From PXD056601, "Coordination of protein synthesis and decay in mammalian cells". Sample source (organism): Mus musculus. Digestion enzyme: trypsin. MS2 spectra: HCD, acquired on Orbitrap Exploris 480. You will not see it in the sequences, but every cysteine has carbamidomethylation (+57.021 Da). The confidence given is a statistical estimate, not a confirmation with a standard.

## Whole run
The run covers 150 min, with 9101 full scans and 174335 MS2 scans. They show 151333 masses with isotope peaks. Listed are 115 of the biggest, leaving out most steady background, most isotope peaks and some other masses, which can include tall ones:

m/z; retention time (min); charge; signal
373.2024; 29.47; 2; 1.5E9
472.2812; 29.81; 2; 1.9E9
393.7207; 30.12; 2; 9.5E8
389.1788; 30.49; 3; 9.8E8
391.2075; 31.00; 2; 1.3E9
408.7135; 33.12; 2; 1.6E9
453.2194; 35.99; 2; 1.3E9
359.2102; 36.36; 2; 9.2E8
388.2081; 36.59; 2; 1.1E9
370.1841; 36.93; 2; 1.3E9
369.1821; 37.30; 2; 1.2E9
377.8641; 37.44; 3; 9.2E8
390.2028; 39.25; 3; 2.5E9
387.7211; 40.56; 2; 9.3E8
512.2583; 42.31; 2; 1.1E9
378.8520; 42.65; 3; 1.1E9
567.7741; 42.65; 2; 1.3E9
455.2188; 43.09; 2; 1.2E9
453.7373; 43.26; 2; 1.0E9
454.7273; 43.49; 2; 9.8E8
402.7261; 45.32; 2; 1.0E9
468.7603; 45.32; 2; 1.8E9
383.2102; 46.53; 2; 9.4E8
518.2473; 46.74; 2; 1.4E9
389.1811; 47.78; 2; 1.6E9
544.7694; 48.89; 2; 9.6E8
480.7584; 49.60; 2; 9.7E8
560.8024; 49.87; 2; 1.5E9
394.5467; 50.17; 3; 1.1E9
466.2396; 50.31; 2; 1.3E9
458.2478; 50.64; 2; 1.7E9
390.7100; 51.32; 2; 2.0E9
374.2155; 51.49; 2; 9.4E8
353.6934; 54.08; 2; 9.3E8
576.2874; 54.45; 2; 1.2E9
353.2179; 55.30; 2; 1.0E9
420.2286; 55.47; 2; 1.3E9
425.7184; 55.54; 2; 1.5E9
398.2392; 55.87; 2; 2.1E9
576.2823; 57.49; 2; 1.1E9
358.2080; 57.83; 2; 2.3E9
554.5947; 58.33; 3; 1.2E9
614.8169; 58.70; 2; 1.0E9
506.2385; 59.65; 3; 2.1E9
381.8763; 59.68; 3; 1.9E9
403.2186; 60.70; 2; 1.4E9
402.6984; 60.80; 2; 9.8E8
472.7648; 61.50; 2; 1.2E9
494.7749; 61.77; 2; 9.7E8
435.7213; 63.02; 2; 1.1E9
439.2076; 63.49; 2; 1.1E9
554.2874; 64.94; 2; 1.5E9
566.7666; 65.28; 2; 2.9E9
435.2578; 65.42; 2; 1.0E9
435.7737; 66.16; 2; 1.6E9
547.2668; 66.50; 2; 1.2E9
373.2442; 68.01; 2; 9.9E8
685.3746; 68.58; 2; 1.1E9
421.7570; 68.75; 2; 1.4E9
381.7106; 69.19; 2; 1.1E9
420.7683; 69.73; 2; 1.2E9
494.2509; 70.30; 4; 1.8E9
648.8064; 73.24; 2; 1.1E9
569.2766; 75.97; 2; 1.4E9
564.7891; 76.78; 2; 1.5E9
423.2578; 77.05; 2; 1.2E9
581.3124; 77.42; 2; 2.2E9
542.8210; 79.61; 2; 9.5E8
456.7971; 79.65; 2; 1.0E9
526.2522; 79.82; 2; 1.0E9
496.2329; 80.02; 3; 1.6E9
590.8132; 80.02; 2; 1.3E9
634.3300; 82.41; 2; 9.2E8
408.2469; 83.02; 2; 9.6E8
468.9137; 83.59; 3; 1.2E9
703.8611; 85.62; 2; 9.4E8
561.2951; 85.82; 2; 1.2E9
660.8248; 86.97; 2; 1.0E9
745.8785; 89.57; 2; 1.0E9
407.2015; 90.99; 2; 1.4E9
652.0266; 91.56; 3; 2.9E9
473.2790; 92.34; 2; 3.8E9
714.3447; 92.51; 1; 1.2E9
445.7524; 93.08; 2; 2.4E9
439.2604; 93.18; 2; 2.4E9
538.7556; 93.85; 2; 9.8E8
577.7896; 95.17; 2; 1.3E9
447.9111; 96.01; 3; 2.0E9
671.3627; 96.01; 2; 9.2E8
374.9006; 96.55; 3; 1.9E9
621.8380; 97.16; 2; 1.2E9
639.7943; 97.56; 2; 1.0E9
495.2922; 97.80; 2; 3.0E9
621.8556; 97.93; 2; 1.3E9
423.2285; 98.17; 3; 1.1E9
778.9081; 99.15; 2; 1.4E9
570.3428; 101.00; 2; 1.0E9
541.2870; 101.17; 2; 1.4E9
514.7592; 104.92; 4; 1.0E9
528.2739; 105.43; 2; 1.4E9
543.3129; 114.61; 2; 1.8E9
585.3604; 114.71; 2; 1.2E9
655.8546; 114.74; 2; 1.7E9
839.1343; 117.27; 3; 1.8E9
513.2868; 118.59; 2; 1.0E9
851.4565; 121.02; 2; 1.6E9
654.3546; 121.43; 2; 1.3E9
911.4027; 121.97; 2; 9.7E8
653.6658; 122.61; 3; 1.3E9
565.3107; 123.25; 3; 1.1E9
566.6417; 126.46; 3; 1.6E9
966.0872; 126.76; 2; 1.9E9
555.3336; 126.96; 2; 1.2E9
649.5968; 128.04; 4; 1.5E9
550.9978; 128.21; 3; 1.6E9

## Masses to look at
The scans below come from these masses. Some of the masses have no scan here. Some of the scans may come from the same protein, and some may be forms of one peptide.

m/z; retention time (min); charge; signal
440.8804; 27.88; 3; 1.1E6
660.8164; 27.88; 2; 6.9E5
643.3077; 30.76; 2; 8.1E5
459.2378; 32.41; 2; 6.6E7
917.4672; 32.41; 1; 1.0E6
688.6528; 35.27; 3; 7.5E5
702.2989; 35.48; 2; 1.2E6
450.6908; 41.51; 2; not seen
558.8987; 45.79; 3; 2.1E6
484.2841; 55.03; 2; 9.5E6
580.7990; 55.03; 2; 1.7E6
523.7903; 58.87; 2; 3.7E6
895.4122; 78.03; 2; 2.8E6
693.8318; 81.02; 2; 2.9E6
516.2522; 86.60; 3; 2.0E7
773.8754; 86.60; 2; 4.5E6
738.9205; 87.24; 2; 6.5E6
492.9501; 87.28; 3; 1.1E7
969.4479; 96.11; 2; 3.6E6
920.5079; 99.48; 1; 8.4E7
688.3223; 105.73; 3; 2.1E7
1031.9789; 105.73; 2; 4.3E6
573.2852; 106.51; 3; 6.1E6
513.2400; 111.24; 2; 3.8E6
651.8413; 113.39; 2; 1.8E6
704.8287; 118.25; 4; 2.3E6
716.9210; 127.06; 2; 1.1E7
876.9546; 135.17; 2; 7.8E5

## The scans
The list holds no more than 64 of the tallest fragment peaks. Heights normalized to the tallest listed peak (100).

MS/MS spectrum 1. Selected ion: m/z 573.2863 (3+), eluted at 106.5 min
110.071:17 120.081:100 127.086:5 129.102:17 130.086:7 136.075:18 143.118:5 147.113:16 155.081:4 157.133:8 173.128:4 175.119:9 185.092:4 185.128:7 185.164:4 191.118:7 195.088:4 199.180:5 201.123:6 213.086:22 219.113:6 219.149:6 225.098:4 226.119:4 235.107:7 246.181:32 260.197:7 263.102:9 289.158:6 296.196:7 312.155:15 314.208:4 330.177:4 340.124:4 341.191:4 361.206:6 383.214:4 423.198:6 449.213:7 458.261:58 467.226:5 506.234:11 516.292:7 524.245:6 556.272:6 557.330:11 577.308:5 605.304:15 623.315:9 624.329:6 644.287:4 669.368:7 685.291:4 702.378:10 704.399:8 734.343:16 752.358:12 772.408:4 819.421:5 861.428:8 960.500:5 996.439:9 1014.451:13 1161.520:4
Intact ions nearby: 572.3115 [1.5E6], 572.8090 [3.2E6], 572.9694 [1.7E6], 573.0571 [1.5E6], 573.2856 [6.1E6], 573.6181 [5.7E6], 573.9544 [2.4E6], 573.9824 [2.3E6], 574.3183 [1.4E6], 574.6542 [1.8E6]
Fragment assignments: y1 = 147.113, y2 = 246.181, y3 = 361.206, y4 = 458.261, y5 = 557.330, y6 = 704.399, y7 = 819.421, b4 = 467.226, b5 = 524.245, b6 = 623.315, b7 = 752.358, b9 = 1014.451, b10 = 1161.520, y1-18 = 129.102, y1-17 = 130.086, b2-18 = 213.086, b4-18 = 449.213, b5-18 = 506.234, b6-18 = 605.304, b7-18 = 734.343, b9-18 = 996.439, int. TV-28 = 173.128, int. HG = 195.088, int. TV = 201.123, int. FD-28 = 235.107, int. FD = 263.102, int. VPD = 312.155, int. HGVE = 423.198, immonium H = 110.071, immonium F = 120.081
Hits:
  ETVHGVEFDFVPDVK, confident, 99%

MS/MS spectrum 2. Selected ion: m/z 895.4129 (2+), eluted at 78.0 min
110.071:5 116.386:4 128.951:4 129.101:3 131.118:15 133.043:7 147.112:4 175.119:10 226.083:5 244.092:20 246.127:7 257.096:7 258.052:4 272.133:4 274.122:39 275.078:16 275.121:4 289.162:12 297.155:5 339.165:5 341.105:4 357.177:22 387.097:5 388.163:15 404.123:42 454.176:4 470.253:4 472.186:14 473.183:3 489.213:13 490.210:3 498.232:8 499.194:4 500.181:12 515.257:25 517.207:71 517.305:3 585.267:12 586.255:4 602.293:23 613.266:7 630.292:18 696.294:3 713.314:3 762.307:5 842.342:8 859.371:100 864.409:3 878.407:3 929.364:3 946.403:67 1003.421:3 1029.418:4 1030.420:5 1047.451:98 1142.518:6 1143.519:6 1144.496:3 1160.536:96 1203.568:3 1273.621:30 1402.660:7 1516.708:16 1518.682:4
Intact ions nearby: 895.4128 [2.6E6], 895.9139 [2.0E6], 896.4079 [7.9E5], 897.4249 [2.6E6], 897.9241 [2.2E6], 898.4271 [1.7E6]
Fragment assignments: y1 = 175.119, y2 = 289.162, y4 = 515.257, y5 = 602.293, y7 = 859.371, y8 = 946.403, y9 = 1047.451, y10 = 1160.536, y11 = 1273.621, y12 = 1402.660, y13 = 1516.708, b2 = 274.122, b3 = 388.163, b4 = 517.207, b5 = 630.292, y2-17 = 272.133, y4-17 = 498.232, y5-17 = 585.267, y7-17 = 842.342, y9-17 = 1030.420, y10-18 = 1142.518, y10-17 = 1143.519, b4-18 = 499.194, b4-17 = 500.181, b5-17 = 613.266, a2 = 246.127, a4 = 489.213, int. NE-18 = 226.083, int. NE = 244.092, int. CN = 275.078, int. NEI-18 = 339.165, int. NEI = 357.177, int. CNE = 404.123, immonium C(cam) = 133.043
Hits:
  ICNEILTSPCSPENR, confident, 99%

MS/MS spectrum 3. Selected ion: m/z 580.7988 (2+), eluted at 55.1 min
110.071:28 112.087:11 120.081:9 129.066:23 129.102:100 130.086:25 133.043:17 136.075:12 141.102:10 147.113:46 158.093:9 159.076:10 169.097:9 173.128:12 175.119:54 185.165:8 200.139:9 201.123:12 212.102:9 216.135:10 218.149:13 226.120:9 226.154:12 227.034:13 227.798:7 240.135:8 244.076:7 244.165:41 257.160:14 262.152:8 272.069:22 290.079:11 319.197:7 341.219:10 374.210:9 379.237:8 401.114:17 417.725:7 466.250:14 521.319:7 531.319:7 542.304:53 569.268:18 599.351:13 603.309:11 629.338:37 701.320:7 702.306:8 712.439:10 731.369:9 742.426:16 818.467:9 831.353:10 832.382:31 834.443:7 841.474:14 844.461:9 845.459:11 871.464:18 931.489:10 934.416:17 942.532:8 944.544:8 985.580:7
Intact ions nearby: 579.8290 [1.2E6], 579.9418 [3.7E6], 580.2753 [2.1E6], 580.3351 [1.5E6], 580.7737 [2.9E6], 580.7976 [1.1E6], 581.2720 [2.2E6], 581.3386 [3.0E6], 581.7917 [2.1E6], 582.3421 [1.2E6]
Fragment assignments: y1 = 147.113, y5 = 603.309, y6 = 731.369, y7 = 844.461, y8 = 931.489, y8^2 = 466.250, b2 = 159.076, y1-18 = 129.102, y1-17 = 130.086, b3-18 = 212.102
Hits:
  ASASLQNDLNK, probable, 90%
Probably co-isolated: ECELSPGVNR [z=2] - y1 = 175.119, b2 = 290.079, y5 = 542.304, y6 = 629.338, y7 = 742.426, y8 = 871.464

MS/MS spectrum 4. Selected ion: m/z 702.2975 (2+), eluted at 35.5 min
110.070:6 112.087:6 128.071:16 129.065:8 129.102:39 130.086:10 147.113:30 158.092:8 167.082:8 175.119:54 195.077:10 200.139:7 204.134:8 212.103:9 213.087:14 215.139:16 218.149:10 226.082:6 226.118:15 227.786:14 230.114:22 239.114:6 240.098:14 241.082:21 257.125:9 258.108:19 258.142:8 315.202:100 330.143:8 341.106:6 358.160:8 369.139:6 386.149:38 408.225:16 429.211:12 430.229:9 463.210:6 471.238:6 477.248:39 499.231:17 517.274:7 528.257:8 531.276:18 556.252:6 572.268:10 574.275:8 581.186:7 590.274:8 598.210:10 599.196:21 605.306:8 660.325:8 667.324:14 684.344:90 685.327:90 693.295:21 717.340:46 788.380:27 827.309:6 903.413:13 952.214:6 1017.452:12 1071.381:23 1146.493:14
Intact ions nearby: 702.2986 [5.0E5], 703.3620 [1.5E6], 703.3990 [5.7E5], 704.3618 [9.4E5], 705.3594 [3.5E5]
Fragment assignments: y1 = 147.113, y2 = 218.149, y3 = 315.202, y4 = 430.229, y5 = 531.276, y6 = 660.325, y7 = 717.340, y8 = 788.380, y9 = 903.413, y10 = 1017.452, y11 = 1146.493, b2 = 258.108, y1-18 = 129.102, y1-17 = 130.086, y2-18 = 200.139, b2-18 = 240.098, b2-17 = 241.082, b3-18 = 369.139, b5-18 = 598.210, b5-17 = 599.196, b10-18 = 1071.381, a2 = 230.114, precursor-18^2 = 693.295
Hits:
  QEENDAGETDPAK, confident, 99%

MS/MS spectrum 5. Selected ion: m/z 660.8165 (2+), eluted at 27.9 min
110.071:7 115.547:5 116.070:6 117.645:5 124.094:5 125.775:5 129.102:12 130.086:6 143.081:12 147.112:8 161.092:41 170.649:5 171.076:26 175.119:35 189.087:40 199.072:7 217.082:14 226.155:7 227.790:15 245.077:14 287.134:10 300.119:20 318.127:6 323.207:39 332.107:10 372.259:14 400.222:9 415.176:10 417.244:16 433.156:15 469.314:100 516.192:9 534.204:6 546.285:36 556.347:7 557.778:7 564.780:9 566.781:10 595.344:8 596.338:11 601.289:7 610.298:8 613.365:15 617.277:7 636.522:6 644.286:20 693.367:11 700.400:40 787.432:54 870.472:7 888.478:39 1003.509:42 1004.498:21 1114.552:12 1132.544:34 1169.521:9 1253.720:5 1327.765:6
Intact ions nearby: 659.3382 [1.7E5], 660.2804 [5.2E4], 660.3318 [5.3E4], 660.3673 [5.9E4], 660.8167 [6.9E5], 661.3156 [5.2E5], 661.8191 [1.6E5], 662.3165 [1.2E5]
Fragment assignments: y1 = 147.112, y3 = 372.259, y4 = 469.314, y5 = 556.347, y6 = 613.365, y7 = 700.400, y8 = 787.432, y9 = 888.478, y10 = 1003.509, y11 = 1132.544, y11^2 = 566.781, y12^2 = 610.298, b2 = 189.087, b3 = 318.127, b4 = 433.156, b5 = 534.204, y1-18 = 129.102, y1-17 = 130.086, y6-17 = 596.338, y9-18 = 870.472, y11-18 = 1114.552, y11-18^2 = 557.778, y12-18^2 = 601.289, b2-18 = 171.076, b3-18 = 300.119, b5-18 = 516.192, a2 = 161.092, int. SE-18 = 199.072, int. SE = 217.082, int. PK = 226.155, int. ED = 245.077, int. PPK = 323.207, int. SED = 332.107
Hits:
  TSEDTSSGSPPKK, confident, 99%

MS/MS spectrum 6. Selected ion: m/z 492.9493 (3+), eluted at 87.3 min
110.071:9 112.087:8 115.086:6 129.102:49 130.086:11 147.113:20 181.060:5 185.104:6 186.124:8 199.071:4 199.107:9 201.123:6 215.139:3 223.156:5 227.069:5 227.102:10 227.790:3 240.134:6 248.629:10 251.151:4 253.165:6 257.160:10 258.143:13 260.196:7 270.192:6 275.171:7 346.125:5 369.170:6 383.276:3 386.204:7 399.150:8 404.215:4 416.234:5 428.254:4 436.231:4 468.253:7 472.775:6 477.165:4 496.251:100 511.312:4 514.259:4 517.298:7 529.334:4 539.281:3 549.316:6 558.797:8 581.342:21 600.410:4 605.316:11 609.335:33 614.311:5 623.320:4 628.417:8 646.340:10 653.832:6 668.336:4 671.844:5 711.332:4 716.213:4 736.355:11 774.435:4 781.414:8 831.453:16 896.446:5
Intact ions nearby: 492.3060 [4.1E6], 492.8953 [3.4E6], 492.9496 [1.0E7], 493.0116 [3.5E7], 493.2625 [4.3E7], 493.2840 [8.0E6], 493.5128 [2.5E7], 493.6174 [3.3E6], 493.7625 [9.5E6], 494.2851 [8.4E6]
Fragment assignments: y1 = 147.113, y2 = 260.196, y5 = 605.316, y6 = 736.355, b5 = 529.334, y1-18 = 129.102, y1-17 = 130.086, b8-17^2 = 428.254
Hits:
  KIISSVIMTEDIK, probable, 90%
Probably co-isolated: EDLRLPEGDLGKEIEQK [z=4] - y2 = 275.171, y3 = 404.215, b4 = 514.259, y4 = 517.298, y5 = 646.340, y6 = 774.435, y7 = 831.453

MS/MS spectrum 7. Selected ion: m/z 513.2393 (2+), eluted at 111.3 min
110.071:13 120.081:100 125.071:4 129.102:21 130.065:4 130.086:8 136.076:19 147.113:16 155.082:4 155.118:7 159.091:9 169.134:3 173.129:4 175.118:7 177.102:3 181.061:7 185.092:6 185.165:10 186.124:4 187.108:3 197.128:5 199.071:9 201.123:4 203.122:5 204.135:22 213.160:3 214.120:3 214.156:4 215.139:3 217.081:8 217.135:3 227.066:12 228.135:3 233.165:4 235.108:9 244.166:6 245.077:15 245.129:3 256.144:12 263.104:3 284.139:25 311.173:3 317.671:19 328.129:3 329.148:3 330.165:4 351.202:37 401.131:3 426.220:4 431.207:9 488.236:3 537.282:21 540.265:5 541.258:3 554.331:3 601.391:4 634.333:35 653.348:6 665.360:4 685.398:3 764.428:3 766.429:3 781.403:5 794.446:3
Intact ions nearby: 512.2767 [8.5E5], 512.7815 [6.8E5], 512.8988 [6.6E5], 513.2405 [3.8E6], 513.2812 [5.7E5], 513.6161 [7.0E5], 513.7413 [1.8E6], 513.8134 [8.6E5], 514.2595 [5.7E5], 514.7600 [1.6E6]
Fragment assignments: y1 = 147.113, y2 = 204.135, y3 = 351.202, y4 = 537.282, y5 = 634.333, y5^2 = 317.671, y6 = 781.403, b2 = 245.077, y1-18 = 129.102, y1-17 = 130.086, y2-18 = 186.124, y2-17 = 187.108, b2-18 = 227.066, a2 = 217.081, int. FP-28 = 217.135, int. DF-28 = 235.108, int. FP = 245.129, int. PW-28 = 256.144, int. DF = 263.104, int. PW = 284.139, int. FPW = 431.207, immonium F = 120.081, immonium W = 159.091
Hits:
  EDFPWFGK, confident, 99%
Probably co-isolated: LVQLADMLLNHNR [z=3] - y1 = 175.118, b2 = 213.160, y3 = 426.220, y4 = 540.265, y5 = 653.348, y6 = 766.429

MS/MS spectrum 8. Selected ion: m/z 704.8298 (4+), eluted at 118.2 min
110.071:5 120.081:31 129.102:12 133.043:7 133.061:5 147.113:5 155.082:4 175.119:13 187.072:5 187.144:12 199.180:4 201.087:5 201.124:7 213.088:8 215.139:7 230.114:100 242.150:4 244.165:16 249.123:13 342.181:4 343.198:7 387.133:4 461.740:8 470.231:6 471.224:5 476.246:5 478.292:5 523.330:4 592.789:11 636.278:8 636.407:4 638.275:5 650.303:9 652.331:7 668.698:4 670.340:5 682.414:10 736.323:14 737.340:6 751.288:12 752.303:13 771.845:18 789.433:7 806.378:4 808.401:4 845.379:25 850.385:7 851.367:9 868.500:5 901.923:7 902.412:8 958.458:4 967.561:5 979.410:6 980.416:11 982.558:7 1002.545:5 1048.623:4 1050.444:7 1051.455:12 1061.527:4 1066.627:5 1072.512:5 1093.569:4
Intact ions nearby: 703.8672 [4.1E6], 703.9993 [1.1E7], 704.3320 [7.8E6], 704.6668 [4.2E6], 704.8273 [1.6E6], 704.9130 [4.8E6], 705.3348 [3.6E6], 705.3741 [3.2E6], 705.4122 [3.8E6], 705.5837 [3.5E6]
Fragment assignments: y1 = 175.119, y3 = 478.292, y7^2 = 461.740, y9^2 = 592.789, y10^2 = 650.303, y12^2 = 736.323, y13^2 = 771.845, y14^2 = 845.379, y15^2 = 901.923, y16^2 = 958.458, y18^2 = 1072.512, b3 = 387.133, y6-17 = 806.378, a1 = 133.043, immonium F = 120.081
Hits:
  CPEGTKPMLIFAGDDFDVTEDFRR, confident, 99%

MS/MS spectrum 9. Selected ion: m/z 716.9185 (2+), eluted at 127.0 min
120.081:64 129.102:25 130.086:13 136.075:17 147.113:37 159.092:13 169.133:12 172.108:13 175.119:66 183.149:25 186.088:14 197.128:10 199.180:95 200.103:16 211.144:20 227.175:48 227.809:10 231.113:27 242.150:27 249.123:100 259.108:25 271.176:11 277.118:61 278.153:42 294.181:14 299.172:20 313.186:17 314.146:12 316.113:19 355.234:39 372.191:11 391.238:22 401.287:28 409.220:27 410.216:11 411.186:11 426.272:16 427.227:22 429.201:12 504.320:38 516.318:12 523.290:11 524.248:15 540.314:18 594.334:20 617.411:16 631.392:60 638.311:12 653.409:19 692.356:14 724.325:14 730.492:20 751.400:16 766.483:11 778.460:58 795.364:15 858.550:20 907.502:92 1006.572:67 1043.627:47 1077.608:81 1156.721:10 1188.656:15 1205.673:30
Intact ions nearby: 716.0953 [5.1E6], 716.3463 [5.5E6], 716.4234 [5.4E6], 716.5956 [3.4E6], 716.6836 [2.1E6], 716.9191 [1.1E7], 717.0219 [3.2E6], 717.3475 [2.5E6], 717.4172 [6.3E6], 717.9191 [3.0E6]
Fragment assignments: y1 = 147.113, y2 = 278.153, y3 = 391.238, y4 = 504.320, y5 = 617.411, y6 = 730.492, y7 = 858.550, y9 = 1043.627, y10 = 1156.721, b2 = 277.118, y1-18 = 129.102, y1-17 = 130.086, b2-18 = 259.108, b3-18 = 372.191, a2 = 249.123, int. IGQ = 299.172, int. GQQ = 314.146, int. QLI = 355.234, int. IGQQ = 427.227, immonium F = 120.081
Hits:
  EFIGQQLILIMK, confident, 99%

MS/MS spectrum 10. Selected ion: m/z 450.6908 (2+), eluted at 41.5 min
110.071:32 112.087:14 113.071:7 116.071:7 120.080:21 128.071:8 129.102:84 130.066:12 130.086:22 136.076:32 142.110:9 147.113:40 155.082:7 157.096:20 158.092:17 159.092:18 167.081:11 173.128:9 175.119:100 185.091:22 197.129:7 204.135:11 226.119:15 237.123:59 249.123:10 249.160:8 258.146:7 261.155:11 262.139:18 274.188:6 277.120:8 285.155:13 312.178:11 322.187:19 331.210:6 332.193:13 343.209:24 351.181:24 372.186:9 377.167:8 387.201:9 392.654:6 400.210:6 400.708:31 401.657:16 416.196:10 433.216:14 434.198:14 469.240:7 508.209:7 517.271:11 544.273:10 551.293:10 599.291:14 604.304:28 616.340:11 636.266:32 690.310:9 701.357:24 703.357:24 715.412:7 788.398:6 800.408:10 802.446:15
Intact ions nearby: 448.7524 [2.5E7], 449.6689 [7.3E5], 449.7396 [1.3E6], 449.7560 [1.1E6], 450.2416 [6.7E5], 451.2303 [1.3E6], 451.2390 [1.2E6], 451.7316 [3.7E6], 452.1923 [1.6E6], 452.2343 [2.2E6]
Fragment assignments: y1 = 147.113, y2 = 262.139, y3 = 377.167, y4 = 508.209, y6 = 636.266, y1-18 = 129.102, y1-17 = 130.086, a2 = 237.123, immonium Y = 136.076
Hits:
  TYGAMDDK, confident, 99%

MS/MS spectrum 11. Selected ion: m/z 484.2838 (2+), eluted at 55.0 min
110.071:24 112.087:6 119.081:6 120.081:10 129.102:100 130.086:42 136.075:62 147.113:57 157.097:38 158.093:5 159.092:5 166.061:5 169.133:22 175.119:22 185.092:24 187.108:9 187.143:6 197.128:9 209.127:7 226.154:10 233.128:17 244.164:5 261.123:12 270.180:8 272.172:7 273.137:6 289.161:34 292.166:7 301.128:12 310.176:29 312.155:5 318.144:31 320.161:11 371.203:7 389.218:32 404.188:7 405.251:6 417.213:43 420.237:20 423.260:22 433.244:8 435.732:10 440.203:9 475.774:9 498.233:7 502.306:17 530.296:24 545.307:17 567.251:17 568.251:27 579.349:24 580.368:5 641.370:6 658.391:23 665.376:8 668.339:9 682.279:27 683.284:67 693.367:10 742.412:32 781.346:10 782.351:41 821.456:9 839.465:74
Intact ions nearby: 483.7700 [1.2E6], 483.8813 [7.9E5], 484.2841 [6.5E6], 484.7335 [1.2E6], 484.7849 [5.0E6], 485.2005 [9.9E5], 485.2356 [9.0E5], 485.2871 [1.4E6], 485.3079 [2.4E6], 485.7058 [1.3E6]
Fragment assignments: y1 = 147.113, y2 = 310.176, y3 = 423.260, y5 = 579.349, y6 = 742.412, y7 = 839.465, y7^2 = 420.237, b2 = 226.154, b3 = 389.218, b5 = 545.307, b6 = 658.391, b7 = 821.456, y1-18 = 129.102, y1-17 = 130.086, y2-18 = 292.166, y3-18 = 405.251, b2-17 = 209.127, b3-18 = 371.203, b6-17 = 641.370, precursor-17^2 = 475.774, int. GVL = 270.180, int. PYG = 318.144, int. YGV = 320.161, int. PYGV = 417.213, int. YGVL = 433.244, int. PYGVL = 530.296, immonium Y = 136.075
Hits:
  KPYGVLYK, confident, 99%

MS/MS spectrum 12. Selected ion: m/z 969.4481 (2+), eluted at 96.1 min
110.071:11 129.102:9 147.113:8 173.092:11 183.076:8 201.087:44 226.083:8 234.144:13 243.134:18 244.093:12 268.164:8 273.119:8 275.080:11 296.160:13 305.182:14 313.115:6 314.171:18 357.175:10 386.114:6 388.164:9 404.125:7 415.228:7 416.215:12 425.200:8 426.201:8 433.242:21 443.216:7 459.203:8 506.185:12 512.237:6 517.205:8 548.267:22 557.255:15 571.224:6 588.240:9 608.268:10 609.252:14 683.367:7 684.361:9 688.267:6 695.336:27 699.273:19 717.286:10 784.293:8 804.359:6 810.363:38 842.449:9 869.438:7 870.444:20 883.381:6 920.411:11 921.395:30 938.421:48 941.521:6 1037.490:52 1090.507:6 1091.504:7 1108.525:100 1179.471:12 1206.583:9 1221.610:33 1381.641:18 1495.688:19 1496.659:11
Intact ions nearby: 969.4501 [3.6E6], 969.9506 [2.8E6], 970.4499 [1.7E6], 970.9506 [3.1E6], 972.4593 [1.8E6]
Fragment assignments: y1 = 147.113, y2 = 234.144, y3 = 305.182, y4 = 433.242, y5 = 548.267, y6 = 695.336, y7 = 810.363, y8 = 938.421, y9 = 1037.490, y10 = 1108.525, y11 = 1221.610, y12 = 1381.641, y13 = 1495.688, b2 = 201.087, b3 = 314.171, b4 = 443.216, b5 = 557.255, b6 = 717.286, y1-18 = 129.102, y4-18 = 415.228, y4-17 = 416.215, y8-18 = 920.411, y8-17 = 921.395, y10-18 = 1090.507, y10-17 = 1091.504, y14-17^2 = 804.359, b2-18 = 183.076, b3-18 = 296.160, b4-18 = 425.200, b6-18 = 699.273, a2 = 173.092, int. EN-18 = 226.083, int. LE = 243.134, int. EN = 244.093, int. NC = 275.080, int. LEN = 357.175, int. ENC-18 = 386.114, int. NCI = 388.164, int. ENC = 404.125, int. NCIA = 459.203, int. QDFD = 506.185, int. LENC = 517.205
Hits:
  EALENCIAVQDFDQASK, confident, 99%

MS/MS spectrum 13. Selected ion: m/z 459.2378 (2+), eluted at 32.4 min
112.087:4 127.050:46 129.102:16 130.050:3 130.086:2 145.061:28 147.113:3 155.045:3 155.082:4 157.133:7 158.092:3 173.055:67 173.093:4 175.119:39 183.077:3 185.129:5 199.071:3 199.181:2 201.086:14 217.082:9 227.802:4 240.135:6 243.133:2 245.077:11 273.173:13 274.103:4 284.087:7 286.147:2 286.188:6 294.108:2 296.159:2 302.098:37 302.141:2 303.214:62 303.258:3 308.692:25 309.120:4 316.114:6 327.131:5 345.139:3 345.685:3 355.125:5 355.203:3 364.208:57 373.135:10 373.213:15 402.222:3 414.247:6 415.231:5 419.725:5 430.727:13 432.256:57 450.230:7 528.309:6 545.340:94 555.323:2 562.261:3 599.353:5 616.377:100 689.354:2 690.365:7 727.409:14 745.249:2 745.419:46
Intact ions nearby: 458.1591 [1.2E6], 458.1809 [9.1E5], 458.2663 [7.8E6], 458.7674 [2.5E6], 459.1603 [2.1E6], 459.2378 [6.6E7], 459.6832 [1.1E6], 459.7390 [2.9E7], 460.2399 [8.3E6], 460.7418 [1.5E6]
Fragment assignments: y1 = 175.119, y2 = 303.214, y3 = 432.256, y4 = 545.340, y4^2 = 273.173, y5 = 616.377, y5^2 = 308.692, y6 = 745.419, y6^2 = 373.213, y7^2 = 430.727, b2 = 173.055, b3 = 302.098, b4 = 373.135, y1-17 = 158.092, y2-17 = 286.188, y3-18 = 414.247, y3-17 = 415.231, y4-17 = 528.309, y5-17 = 599.353, y6-18 = 727.409, y6-18^2 = 364.208, b2-18 = 155.045, b3-18 = 284.087, b4-18 = 355.125, a2 = 145.061, a3 = 274.103, a4 = 345.139, precursor-18^2 = 450.230, int. AL-28 = 157.133, int. EA-28 = 173.093, int. EA-18 = 183.077, int. AL = 185.129, int. EA = 201.086, int. DE-28 = 217.082, int. LE = 243.133, int. DE = 245.077, int. DEA = 316.114, immonium R-17 = 112.087
Hits:
  GDEALEKR, confident, 99%

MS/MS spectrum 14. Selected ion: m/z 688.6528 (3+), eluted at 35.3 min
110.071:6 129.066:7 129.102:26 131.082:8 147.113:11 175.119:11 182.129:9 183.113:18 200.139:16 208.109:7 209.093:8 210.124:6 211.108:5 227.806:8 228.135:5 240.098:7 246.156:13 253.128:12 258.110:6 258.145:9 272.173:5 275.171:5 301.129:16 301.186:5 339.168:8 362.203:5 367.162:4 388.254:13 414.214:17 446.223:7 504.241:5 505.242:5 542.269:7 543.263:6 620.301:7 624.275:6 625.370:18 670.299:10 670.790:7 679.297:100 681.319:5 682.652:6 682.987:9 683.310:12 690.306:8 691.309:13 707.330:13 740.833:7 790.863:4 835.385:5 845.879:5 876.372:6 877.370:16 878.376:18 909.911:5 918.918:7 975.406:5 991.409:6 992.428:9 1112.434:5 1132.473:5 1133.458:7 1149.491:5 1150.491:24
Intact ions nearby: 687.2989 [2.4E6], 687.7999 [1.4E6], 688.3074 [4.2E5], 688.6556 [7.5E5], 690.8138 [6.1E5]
Fragment assignments: y1 = 147.113, y2 = 275.171, y3 = 362.203, y6 = 620.301, y7 = 707.330, y8 = 835.385, y11 = 1150.491, y13^2 = 683.310, y14^2 = 740.833, y17^2 = 918.918, b2 = 228.135, y1-18 = 129.102, y2-17 = 258.145, y7-17 = 690.306, y11-18 = 1132.473, y11-17 = 1133.458, y16-17^2 = 845.879, y17-18^2 = 909.911, b2-18 = 210.124, b2-17 = 211.108, b3-18 = 339.168, b6-18 = 681.319, a2 = 200.139, precursor-18^3 = 682.652, precursor-17^3 = 682.987
Hits:
  QVEQVDSKGEEQSSGNSQK, confident, 99%

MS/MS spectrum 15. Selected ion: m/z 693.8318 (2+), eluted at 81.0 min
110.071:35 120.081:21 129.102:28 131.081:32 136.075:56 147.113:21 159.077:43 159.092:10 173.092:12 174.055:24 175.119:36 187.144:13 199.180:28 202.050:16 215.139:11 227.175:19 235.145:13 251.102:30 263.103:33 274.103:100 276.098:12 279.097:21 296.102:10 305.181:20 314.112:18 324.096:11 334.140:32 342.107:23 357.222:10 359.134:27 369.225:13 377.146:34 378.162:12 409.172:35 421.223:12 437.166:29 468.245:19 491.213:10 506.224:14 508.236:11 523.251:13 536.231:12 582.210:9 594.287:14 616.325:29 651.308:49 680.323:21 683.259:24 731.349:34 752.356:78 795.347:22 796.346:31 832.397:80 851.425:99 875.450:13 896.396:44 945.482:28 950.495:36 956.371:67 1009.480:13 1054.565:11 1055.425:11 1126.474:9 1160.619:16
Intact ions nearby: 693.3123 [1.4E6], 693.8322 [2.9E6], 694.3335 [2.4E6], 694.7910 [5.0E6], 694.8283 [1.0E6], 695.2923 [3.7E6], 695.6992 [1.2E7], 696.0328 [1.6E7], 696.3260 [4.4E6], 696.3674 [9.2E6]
Fragment assignments: y1 = 147.113, y3 = 305.181, y4 = 523.251, y5 = 594.287, y6 = 651.308, y7 = 752.356, y8 = 851.425, y9 = 950.495, b2 = 159.077, b3 = 274.103, b4 = 437.166, b5 = 536.231, y1-18 = 129.102, y4-17 = 506.224, a2 = 131.081, a4 = 409.172, a5 = 508.236, int. AW[+31.9898]S-18 = 359.134, int. AW[+31.9898]S = 377.146, immonium Y = 136.075, immonium W = 159.092
Hits:
  SADYVVTGAW[+31.9898]SAK, probable, 90%

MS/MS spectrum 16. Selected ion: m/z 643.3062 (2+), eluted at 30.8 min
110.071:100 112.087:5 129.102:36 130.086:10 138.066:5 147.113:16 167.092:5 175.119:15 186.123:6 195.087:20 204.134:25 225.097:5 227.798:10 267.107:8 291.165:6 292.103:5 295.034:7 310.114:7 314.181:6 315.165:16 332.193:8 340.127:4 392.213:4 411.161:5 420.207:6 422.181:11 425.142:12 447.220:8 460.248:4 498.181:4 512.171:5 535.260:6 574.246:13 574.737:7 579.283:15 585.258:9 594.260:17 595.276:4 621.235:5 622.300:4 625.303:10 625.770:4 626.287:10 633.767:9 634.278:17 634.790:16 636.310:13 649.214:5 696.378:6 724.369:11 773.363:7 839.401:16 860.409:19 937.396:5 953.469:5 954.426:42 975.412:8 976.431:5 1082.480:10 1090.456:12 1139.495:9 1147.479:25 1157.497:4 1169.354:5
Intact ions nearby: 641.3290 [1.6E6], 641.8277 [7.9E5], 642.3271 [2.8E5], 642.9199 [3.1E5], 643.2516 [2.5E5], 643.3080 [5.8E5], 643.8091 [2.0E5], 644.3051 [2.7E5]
Fragment assignments: y1 = 147.113, y2 = 204.134, y3 = 332.193, y4 = 447.220, b6 = 625.303, b7 = 724.369, b8 = 839.401, b8^2 = 420.207, b9 = 954.426, b10 = 1082.480, b11 = 1139.495, y1-18 = 129.102, y1-17 = 130.086, y2-18 = 186.123, y3-18 = 314.181, y3-17 = 315.165, b9-17 = 937.396, a7 = 696.378, precursor-17^2 = 634.790, immonium R-17 = 112.087
Hits:
  RPAENGVDDQGK, probable, 90%
Probably co-isolated: HGDDSHTISCR [z=2] - y1 = 175.119, b2 = 195.087, b3 = 310.114, y3 = 422.181, b4 = 425.142, b5 = 512.171, y5 = 636.310, y7 = 860.409, y9 = 1090.456, y10 = 1147.479

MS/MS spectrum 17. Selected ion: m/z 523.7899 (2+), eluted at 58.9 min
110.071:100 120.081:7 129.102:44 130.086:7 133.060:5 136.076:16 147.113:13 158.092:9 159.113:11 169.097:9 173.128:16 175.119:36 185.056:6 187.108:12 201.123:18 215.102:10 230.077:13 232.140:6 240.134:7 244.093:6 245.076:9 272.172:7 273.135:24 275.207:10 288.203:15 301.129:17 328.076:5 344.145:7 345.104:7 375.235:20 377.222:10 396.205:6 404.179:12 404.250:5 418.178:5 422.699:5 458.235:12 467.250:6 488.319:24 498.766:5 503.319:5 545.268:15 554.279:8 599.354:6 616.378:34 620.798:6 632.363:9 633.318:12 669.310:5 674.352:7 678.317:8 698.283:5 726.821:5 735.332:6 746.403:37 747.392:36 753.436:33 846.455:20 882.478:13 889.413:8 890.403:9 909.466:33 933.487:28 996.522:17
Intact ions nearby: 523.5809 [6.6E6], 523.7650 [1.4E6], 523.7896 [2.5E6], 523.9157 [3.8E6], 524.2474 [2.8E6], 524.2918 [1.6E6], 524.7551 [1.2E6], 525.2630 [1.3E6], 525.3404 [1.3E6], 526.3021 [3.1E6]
Fragment assignments: y1 = 147.113, y2 = 275.207, y3 = 404.250, y4 = 503.319, y5 = 632.363, y6 = 747.392, y7 = 846.455, y8 = 933.487, y8^2 = 467.250, b2 = 201.123, y1-18 = 129.102, y1-17 = 130.086, a2 = 173.128, int. VDE = 344.145
Hits:
  LSVDEVEKK, confident, 99%

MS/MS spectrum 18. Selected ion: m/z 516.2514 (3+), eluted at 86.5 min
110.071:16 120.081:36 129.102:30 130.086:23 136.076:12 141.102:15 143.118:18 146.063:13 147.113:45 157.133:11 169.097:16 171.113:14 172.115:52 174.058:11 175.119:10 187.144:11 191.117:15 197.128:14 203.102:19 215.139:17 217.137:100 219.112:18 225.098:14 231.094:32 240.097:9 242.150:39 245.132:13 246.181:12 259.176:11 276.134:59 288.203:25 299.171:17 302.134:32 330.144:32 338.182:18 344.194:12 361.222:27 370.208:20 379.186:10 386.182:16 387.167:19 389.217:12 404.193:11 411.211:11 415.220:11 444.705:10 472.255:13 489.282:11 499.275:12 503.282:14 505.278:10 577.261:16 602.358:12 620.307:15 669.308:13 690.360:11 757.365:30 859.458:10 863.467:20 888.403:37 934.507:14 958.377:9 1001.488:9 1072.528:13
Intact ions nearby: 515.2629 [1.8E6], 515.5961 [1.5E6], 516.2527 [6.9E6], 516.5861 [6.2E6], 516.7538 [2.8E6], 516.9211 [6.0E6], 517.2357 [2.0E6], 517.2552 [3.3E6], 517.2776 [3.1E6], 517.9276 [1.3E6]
Fragment assignments: y1 = 147.113, y2 = 246.181, y4 = 505.278, y5 = 620.307, y6 = 757.365, y6^2 = 379.186, y7 = 888.403, y7^2 = 444.705, y8 = 1001.488, y9 = 1072.528, b2 = 245.132, y1-18 = 129.102, y1-17 = 130.086, a2 = 217.137, int. TEA = 302.134, int. LTEA = 415.220, immonium H = 110.071
Hits:
  MLTEAIMHDCVVK, confident, 99%

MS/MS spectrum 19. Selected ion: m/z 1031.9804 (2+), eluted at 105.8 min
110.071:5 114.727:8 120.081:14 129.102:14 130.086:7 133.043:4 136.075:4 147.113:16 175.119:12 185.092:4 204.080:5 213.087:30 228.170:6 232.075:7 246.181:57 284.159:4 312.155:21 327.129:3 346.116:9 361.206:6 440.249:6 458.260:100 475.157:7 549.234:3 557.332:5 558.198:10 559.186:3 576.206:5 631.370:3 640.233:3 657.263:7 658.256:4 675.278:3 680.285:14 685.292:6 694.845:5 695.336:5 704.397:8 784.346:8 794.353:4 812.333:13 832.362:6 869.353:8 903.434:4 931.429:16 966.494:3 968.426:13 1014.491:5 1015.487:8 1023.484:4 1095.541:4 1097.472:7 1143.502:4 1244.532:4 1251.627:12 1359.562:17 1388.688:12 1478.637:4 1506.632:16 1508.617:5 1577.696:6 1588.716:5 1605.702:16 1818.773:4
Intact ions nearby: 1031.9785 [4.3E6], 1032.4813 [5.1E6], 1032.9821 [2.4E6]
Compared with scan 1, the neutral mass is about 345.11 Da heavier. Recurring here: scan 1's y1, y2, y3, y4, y5 and y6. Moved by the same mass: scan 1's b4 to 812.333 (b7 here), b5 to 869.353 (b8 here), b6 to 968.426 (b9 here), b7 to 1097.472 (b10 here), b9 to 1359.562 (b12 here).
Fragment assignments: y1 = 147.113, y2 = 246.181, y3 = 361.206, y4 = 458.260, y5 = 557.332, y6 = 704.397, y8 = 966.494, y9 = 1095.541, y11 = 1251.627, y12 = 1388.688, y12^2 = 694.845, b2 = 232.075, b3 = 346.116, b4 = 475.157, b5 = 576.206, b6 = 675.278, b7 = 812.333, b8 = 869.353, b9 = 968.426, b10 = 1097.472, b10^2 = 549.234, b11 = 1244.532, b12 = 1359.562, b12^2 = 680.285, b13 = 1506.632, b14 = 1605.702, y1-18 = 129.102, y1-17 = 130.086, y2-18 = 228.170, y4-18 = 440.249, b5-18 = 558.198, b5-17 = 559.186, b6-18 = 657.263, b6-17 = 658.256, b14-18^2 = 794.353, a1 = 133.043, a2 = 204.080, a13 = 1478.637, a14 = 1577.696, int. PD-28 = 185.092, int. PD = 213.087, int. VPD = 312.155, immonium H = 110.071, immonium F = 120.081
Hits:
  CANETVHGVEFDFVPDVK, confident, 99%

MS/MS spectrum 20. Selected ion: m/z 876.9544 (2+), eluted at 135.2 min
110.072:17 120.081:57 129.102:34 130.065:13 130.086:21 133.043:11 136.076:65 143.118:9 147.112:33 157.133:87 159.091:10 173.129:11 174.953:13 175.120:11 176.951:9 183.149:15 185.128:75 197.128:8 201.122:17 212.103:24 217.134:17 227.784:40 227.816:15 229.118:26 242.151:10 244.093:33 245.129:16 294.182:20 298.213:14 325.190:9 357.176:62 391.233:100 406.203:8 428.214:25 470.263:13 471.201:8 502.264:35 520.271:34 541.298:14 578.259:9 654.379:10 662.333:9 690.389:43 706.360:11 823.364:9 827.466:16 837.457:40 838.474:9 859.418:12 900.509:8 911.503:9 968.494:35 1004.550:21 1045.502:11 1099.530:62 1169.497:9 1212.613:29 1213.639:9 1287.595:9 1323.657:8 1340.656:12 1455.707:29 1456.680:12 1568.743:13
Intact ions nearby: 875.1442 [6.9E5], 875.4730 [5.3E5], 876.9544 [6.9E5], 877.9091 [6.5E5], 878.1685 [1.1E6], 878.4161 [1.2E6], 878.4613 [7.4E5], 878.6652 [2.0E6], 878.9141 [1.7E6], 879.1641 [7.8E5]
Fragment assignments: y1 = 147.112, y2 = 294.182, y3 = 391.233, y4 = 520.271, y6 = 690.389, y7 = 837.457, y8 = 968.494, y9 = 1099.530, y10 = 1212.613, y11 = 1340.656, y12 = 1455.707, b2 = 185.128, b3 = 298.213, b5 = 541.298, b6 = 654.379, y1-18 = 129.102, y1-17 = 130.086, y4-18 = 502.264, y11-17 = 1323.657, y11-17^2 = 662.333, b9-18 = 1045.502, a2 = 157.133, int. ID-28 = 201.122, int. PF-28 = 217.134, int. ID = 229.118, int. QL = 242.151, int. DQ = 244.093, int. PF = 245.129, int. IDQ = 357.176, int. IIDQ = 470.263, immonium F = 120.081
Hits:
  AIIDQLMMFGIEPFK, confident, 99%

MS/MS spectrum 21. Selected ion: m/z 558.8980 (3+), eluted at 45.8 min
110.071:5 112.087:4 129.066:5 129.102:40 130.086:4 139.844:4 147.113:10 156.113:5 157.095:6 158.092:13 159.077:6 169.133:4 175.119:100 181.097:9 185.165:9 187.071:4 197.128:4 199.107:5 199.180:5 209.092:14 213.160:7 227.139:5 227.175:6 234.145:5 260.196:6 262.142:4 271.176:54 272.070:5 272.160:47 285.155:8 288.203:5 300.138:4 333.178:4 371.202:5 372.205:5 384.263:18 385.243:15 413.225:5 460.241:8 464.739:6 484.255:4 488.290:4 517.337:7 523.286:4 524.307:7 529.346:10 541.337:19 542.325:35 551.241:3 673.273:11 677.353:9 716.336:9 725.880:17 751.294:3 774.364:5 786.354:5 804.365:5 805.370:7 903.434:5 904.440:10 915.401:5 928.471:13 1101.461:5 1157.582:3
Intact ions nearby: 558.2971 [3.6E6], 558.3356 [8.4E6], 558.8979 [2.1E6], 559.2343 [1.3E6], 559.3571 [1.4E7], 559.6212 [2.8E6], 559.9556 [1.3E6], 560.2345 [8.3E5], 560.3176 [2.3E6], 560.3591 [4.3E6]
Fragment assignments: y1 = 147.113, y2 = 262.142, y5 = 673.273, y6 = 786.354, y7 = 915.401, y9 = 1101.461, y9^2 = 551.241, b2 = 157.095, b3 = 285.155, y1-17 = 130.086, y12-17^2 = 751.294, a2 = 129.102, immonium H = 110.071
Hits:
  GVQCEGEEINCHDK, confident, 99%

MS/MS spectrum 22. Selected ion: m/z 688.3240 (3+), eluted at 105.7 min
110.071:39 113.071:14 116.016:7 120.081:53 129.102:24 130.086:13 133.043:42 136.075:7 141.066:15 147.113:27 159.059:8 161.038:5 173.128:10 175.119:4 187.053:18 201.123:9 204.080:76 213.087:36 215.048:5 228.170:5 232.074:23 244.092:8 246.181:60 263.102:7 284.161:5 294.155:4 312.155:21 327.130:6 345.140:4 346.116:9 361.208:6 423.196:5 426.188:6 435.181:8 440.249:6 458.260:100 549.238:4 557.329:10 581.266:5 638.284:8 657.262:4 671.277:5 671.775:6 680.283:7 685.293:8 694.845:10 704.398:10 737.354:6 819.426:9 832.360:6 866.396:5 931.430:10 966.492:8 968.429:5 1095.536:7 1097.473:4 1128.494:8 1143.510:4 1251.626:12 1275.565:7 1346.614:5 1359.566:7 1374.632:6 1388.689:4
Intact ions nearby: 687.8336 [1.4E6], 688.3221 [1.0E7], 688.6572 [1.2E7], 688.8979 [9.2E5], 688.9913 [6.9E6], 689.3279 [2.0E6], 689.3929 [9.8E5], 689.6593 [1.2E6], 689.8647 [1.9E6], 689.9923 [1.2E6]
Same neutral mass as scan 19, in a different charge state and at about the same time. Shared peaks include scan 19's y4, y5, y6, y8, y9, y11, y12 and y12^2.
Fragment assignments: y1 = 147.113, y2 = 246.181, y3 = 361.208, y4 = 458.260, y5 = 557.329, y6 = 704.398, y7 = 819.426, y8 = 966.492, y9 = 1095.536, y11 = 1251.626, y12 = 1388.689, y12^2 = 694.845, b2 = 232.074, b3 = 346.116, b8^2 = 435.181, b9 = 968.429, b10 = 1097.473, b10^2 = 549.238, b12 = 1359.566, b12^2 = 680.283, y1-18 = 129.102, y1-17 = 130.086, y2-18 = 228.170, y4-18 = 440.249, b6-18 = 657.262, b12-18^2 = 671.277, b12-17^2 = 671.775, a1 = 133.043, a2 = 204.080, int. TV-28 = 173.128, int. TV = 201.123, int. PD = 213.087, int. NE = 244.092, int. FD = 263.102, int. VHG = 294.155, int. VPD = 312.155, int. NET-18 = 327.130, int. NET = 345.140, int. HGVE = 423.196, immonium H = 110.071, immonium F = 120.081
Hits:
  CANETVHGVEFDFVPDVK, confident, 99%

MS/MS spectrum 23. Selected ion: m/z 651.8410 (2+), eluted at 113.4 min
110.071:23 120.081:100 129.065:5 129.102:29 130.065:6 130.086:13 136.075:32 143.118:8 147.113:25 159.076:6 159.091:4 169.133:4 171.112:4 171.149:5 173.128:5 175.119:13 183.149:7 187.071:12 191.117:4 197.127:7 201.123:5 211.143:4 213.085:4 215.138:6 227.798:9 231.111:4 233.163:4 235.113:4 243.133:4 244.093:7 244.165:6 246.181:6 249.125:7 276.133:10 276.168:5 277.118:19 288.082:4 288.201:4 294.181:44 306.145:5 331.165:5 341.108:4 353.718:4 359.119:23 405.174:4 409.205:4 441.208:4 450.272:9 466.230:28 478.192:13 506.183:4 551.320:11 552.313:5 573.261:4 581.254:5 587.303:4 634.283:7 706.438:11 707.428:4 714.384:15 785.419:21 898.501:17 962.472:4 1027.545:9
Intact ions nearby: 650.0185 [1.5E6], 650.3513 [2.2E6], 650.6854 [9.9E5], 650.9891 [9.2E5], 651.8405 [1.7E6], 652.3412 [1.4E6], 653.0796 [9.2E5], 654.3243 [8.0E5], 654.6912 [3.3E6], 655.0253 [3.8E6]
Fragment assignments: y1 = 147.113, y2 = 246.181, y4 = 450.272, y5 = 551.320, y6 = 714.384, y7 = 785.419, y8 = 898.501, y9 = 1027.545, b2 = 129.065, b3 = 276.133, b4 = 405.174, y1-18 = 129.102, y1-17 = 130.086, int. TG = 159.076, int. EL-28 = 215.138, int. EL = 243.133, int. FE-28 = 249.125, int. FE = 277.118, int. TGF = 306.145, immonium F = 120.081, immonium Y = 136.075
Hits:
  GAFELAYTGFVK, confident, 99%

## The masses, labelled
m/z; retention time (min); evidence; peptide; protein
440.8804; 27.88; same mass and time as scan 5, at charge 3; TSEDTSSGSPPKK; Api5
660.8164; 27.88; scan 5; TSEDTSSGSPPKK; Api5
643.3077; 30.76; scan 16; RPAENGVDDQGK; Rpf2
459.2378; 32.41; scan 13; GDEALEKR; Psat1
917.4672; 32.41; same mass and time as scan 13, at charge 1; GDEALEKR; Psat1
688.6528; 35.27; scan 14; QVEQVDSKGEEQSSGNSQK; Recql
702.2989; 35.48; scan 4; QEENDAGETDPAK; Ncapg
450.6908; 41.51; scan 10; TYGAMDDK; Ncapg
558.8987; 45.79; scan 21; GVQCEGEEINCHDK; Ncapg
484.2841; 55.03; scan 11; KPYGVLYK; Rpf2
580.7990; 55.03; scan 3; ASASLQNDLNK; Zfyve19
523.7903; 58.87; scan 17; LSVDEVEKK; Eif4g1
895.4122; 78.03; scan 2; ICNEILTSPCSPENR; Ncapg
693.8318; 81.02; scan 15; SADYVVTGAW[+31.9898]SAK; Psat1
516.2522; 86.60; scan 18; MLTEAIMHDCVVK; Eif4g1 (or a close relative)
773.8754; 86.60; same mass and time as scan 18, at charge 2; MLTEAIMHDCVVK; Eif4g1 (or a close relative)
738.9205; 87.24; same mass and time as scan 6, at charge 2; KIISSVIMTEDIK; Eif4g1
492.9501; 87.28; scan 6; KIISSVIMTEDIK; Eif4g1
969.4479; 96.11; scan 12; EALENCIAVQDFDQASK; Ncapg
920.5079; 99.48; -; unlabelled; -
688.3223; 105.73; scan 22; CANETVHGVEFDFVPDVK; Psat1
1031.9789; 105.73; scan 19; CANETVHGVEFDFVPDVK; Psat1
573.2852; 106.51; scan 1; ETVHGVEFDFVPDVK; Psat1
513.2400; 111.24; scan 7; EDFPWFGK; Recql
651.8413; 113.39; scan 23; GAFELAYTGFVK; Thada
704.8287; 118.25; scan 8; CPEGTKPMLIFAGDDFDVTEDFRR; Rpf2
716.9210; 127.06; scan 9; EFIGQQLILIMK; Ncapg
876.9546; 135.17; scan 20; AIIDQLMMFGIEPFK; Ncapg

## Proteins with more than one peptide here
- Scans 1, 13, 15, 19 and 22: 4 peptides of Phosphoserine aminotransferase (Psat1, Q99K85). These scans cover residues 98-110, 152-169 and 312-319 of its 370 residues.
- Scans 2, 4, 9, 10, 12, 20 and 21: 7 peptides of Non-SMC condensin I complex, subunit G (Ncapg, E9PWG6). These scans cover residues 34-41, 399-410, 502-518, 642-656, 662-688 and 832-846 of its 1004 residues.
- Scans 6, 17 and 18: 3 peptides of Eukaryotic translation initiation factor 4 gamma 1 (Eif4g1, Q6NZJ6). These scans cover residues 718-730, 914-926 and 1237-1245 of its 1600 residues. 1 of the peptides could also come from a close relative.
- Scans 7 and 14: 2 peptides of ATP-dependent DNA helicase Q1 (Recql, Q9Z129). These scans cover residues 71-78 and 607-625 of its 648 residues.
- Scans 8, 11 and 16: 3 peptides of Ribosome production factor 2 homolog (Rpf2, Q9JJ80). These scans cover residues 57-64, 135-158 and 287-298 of its 306 residues.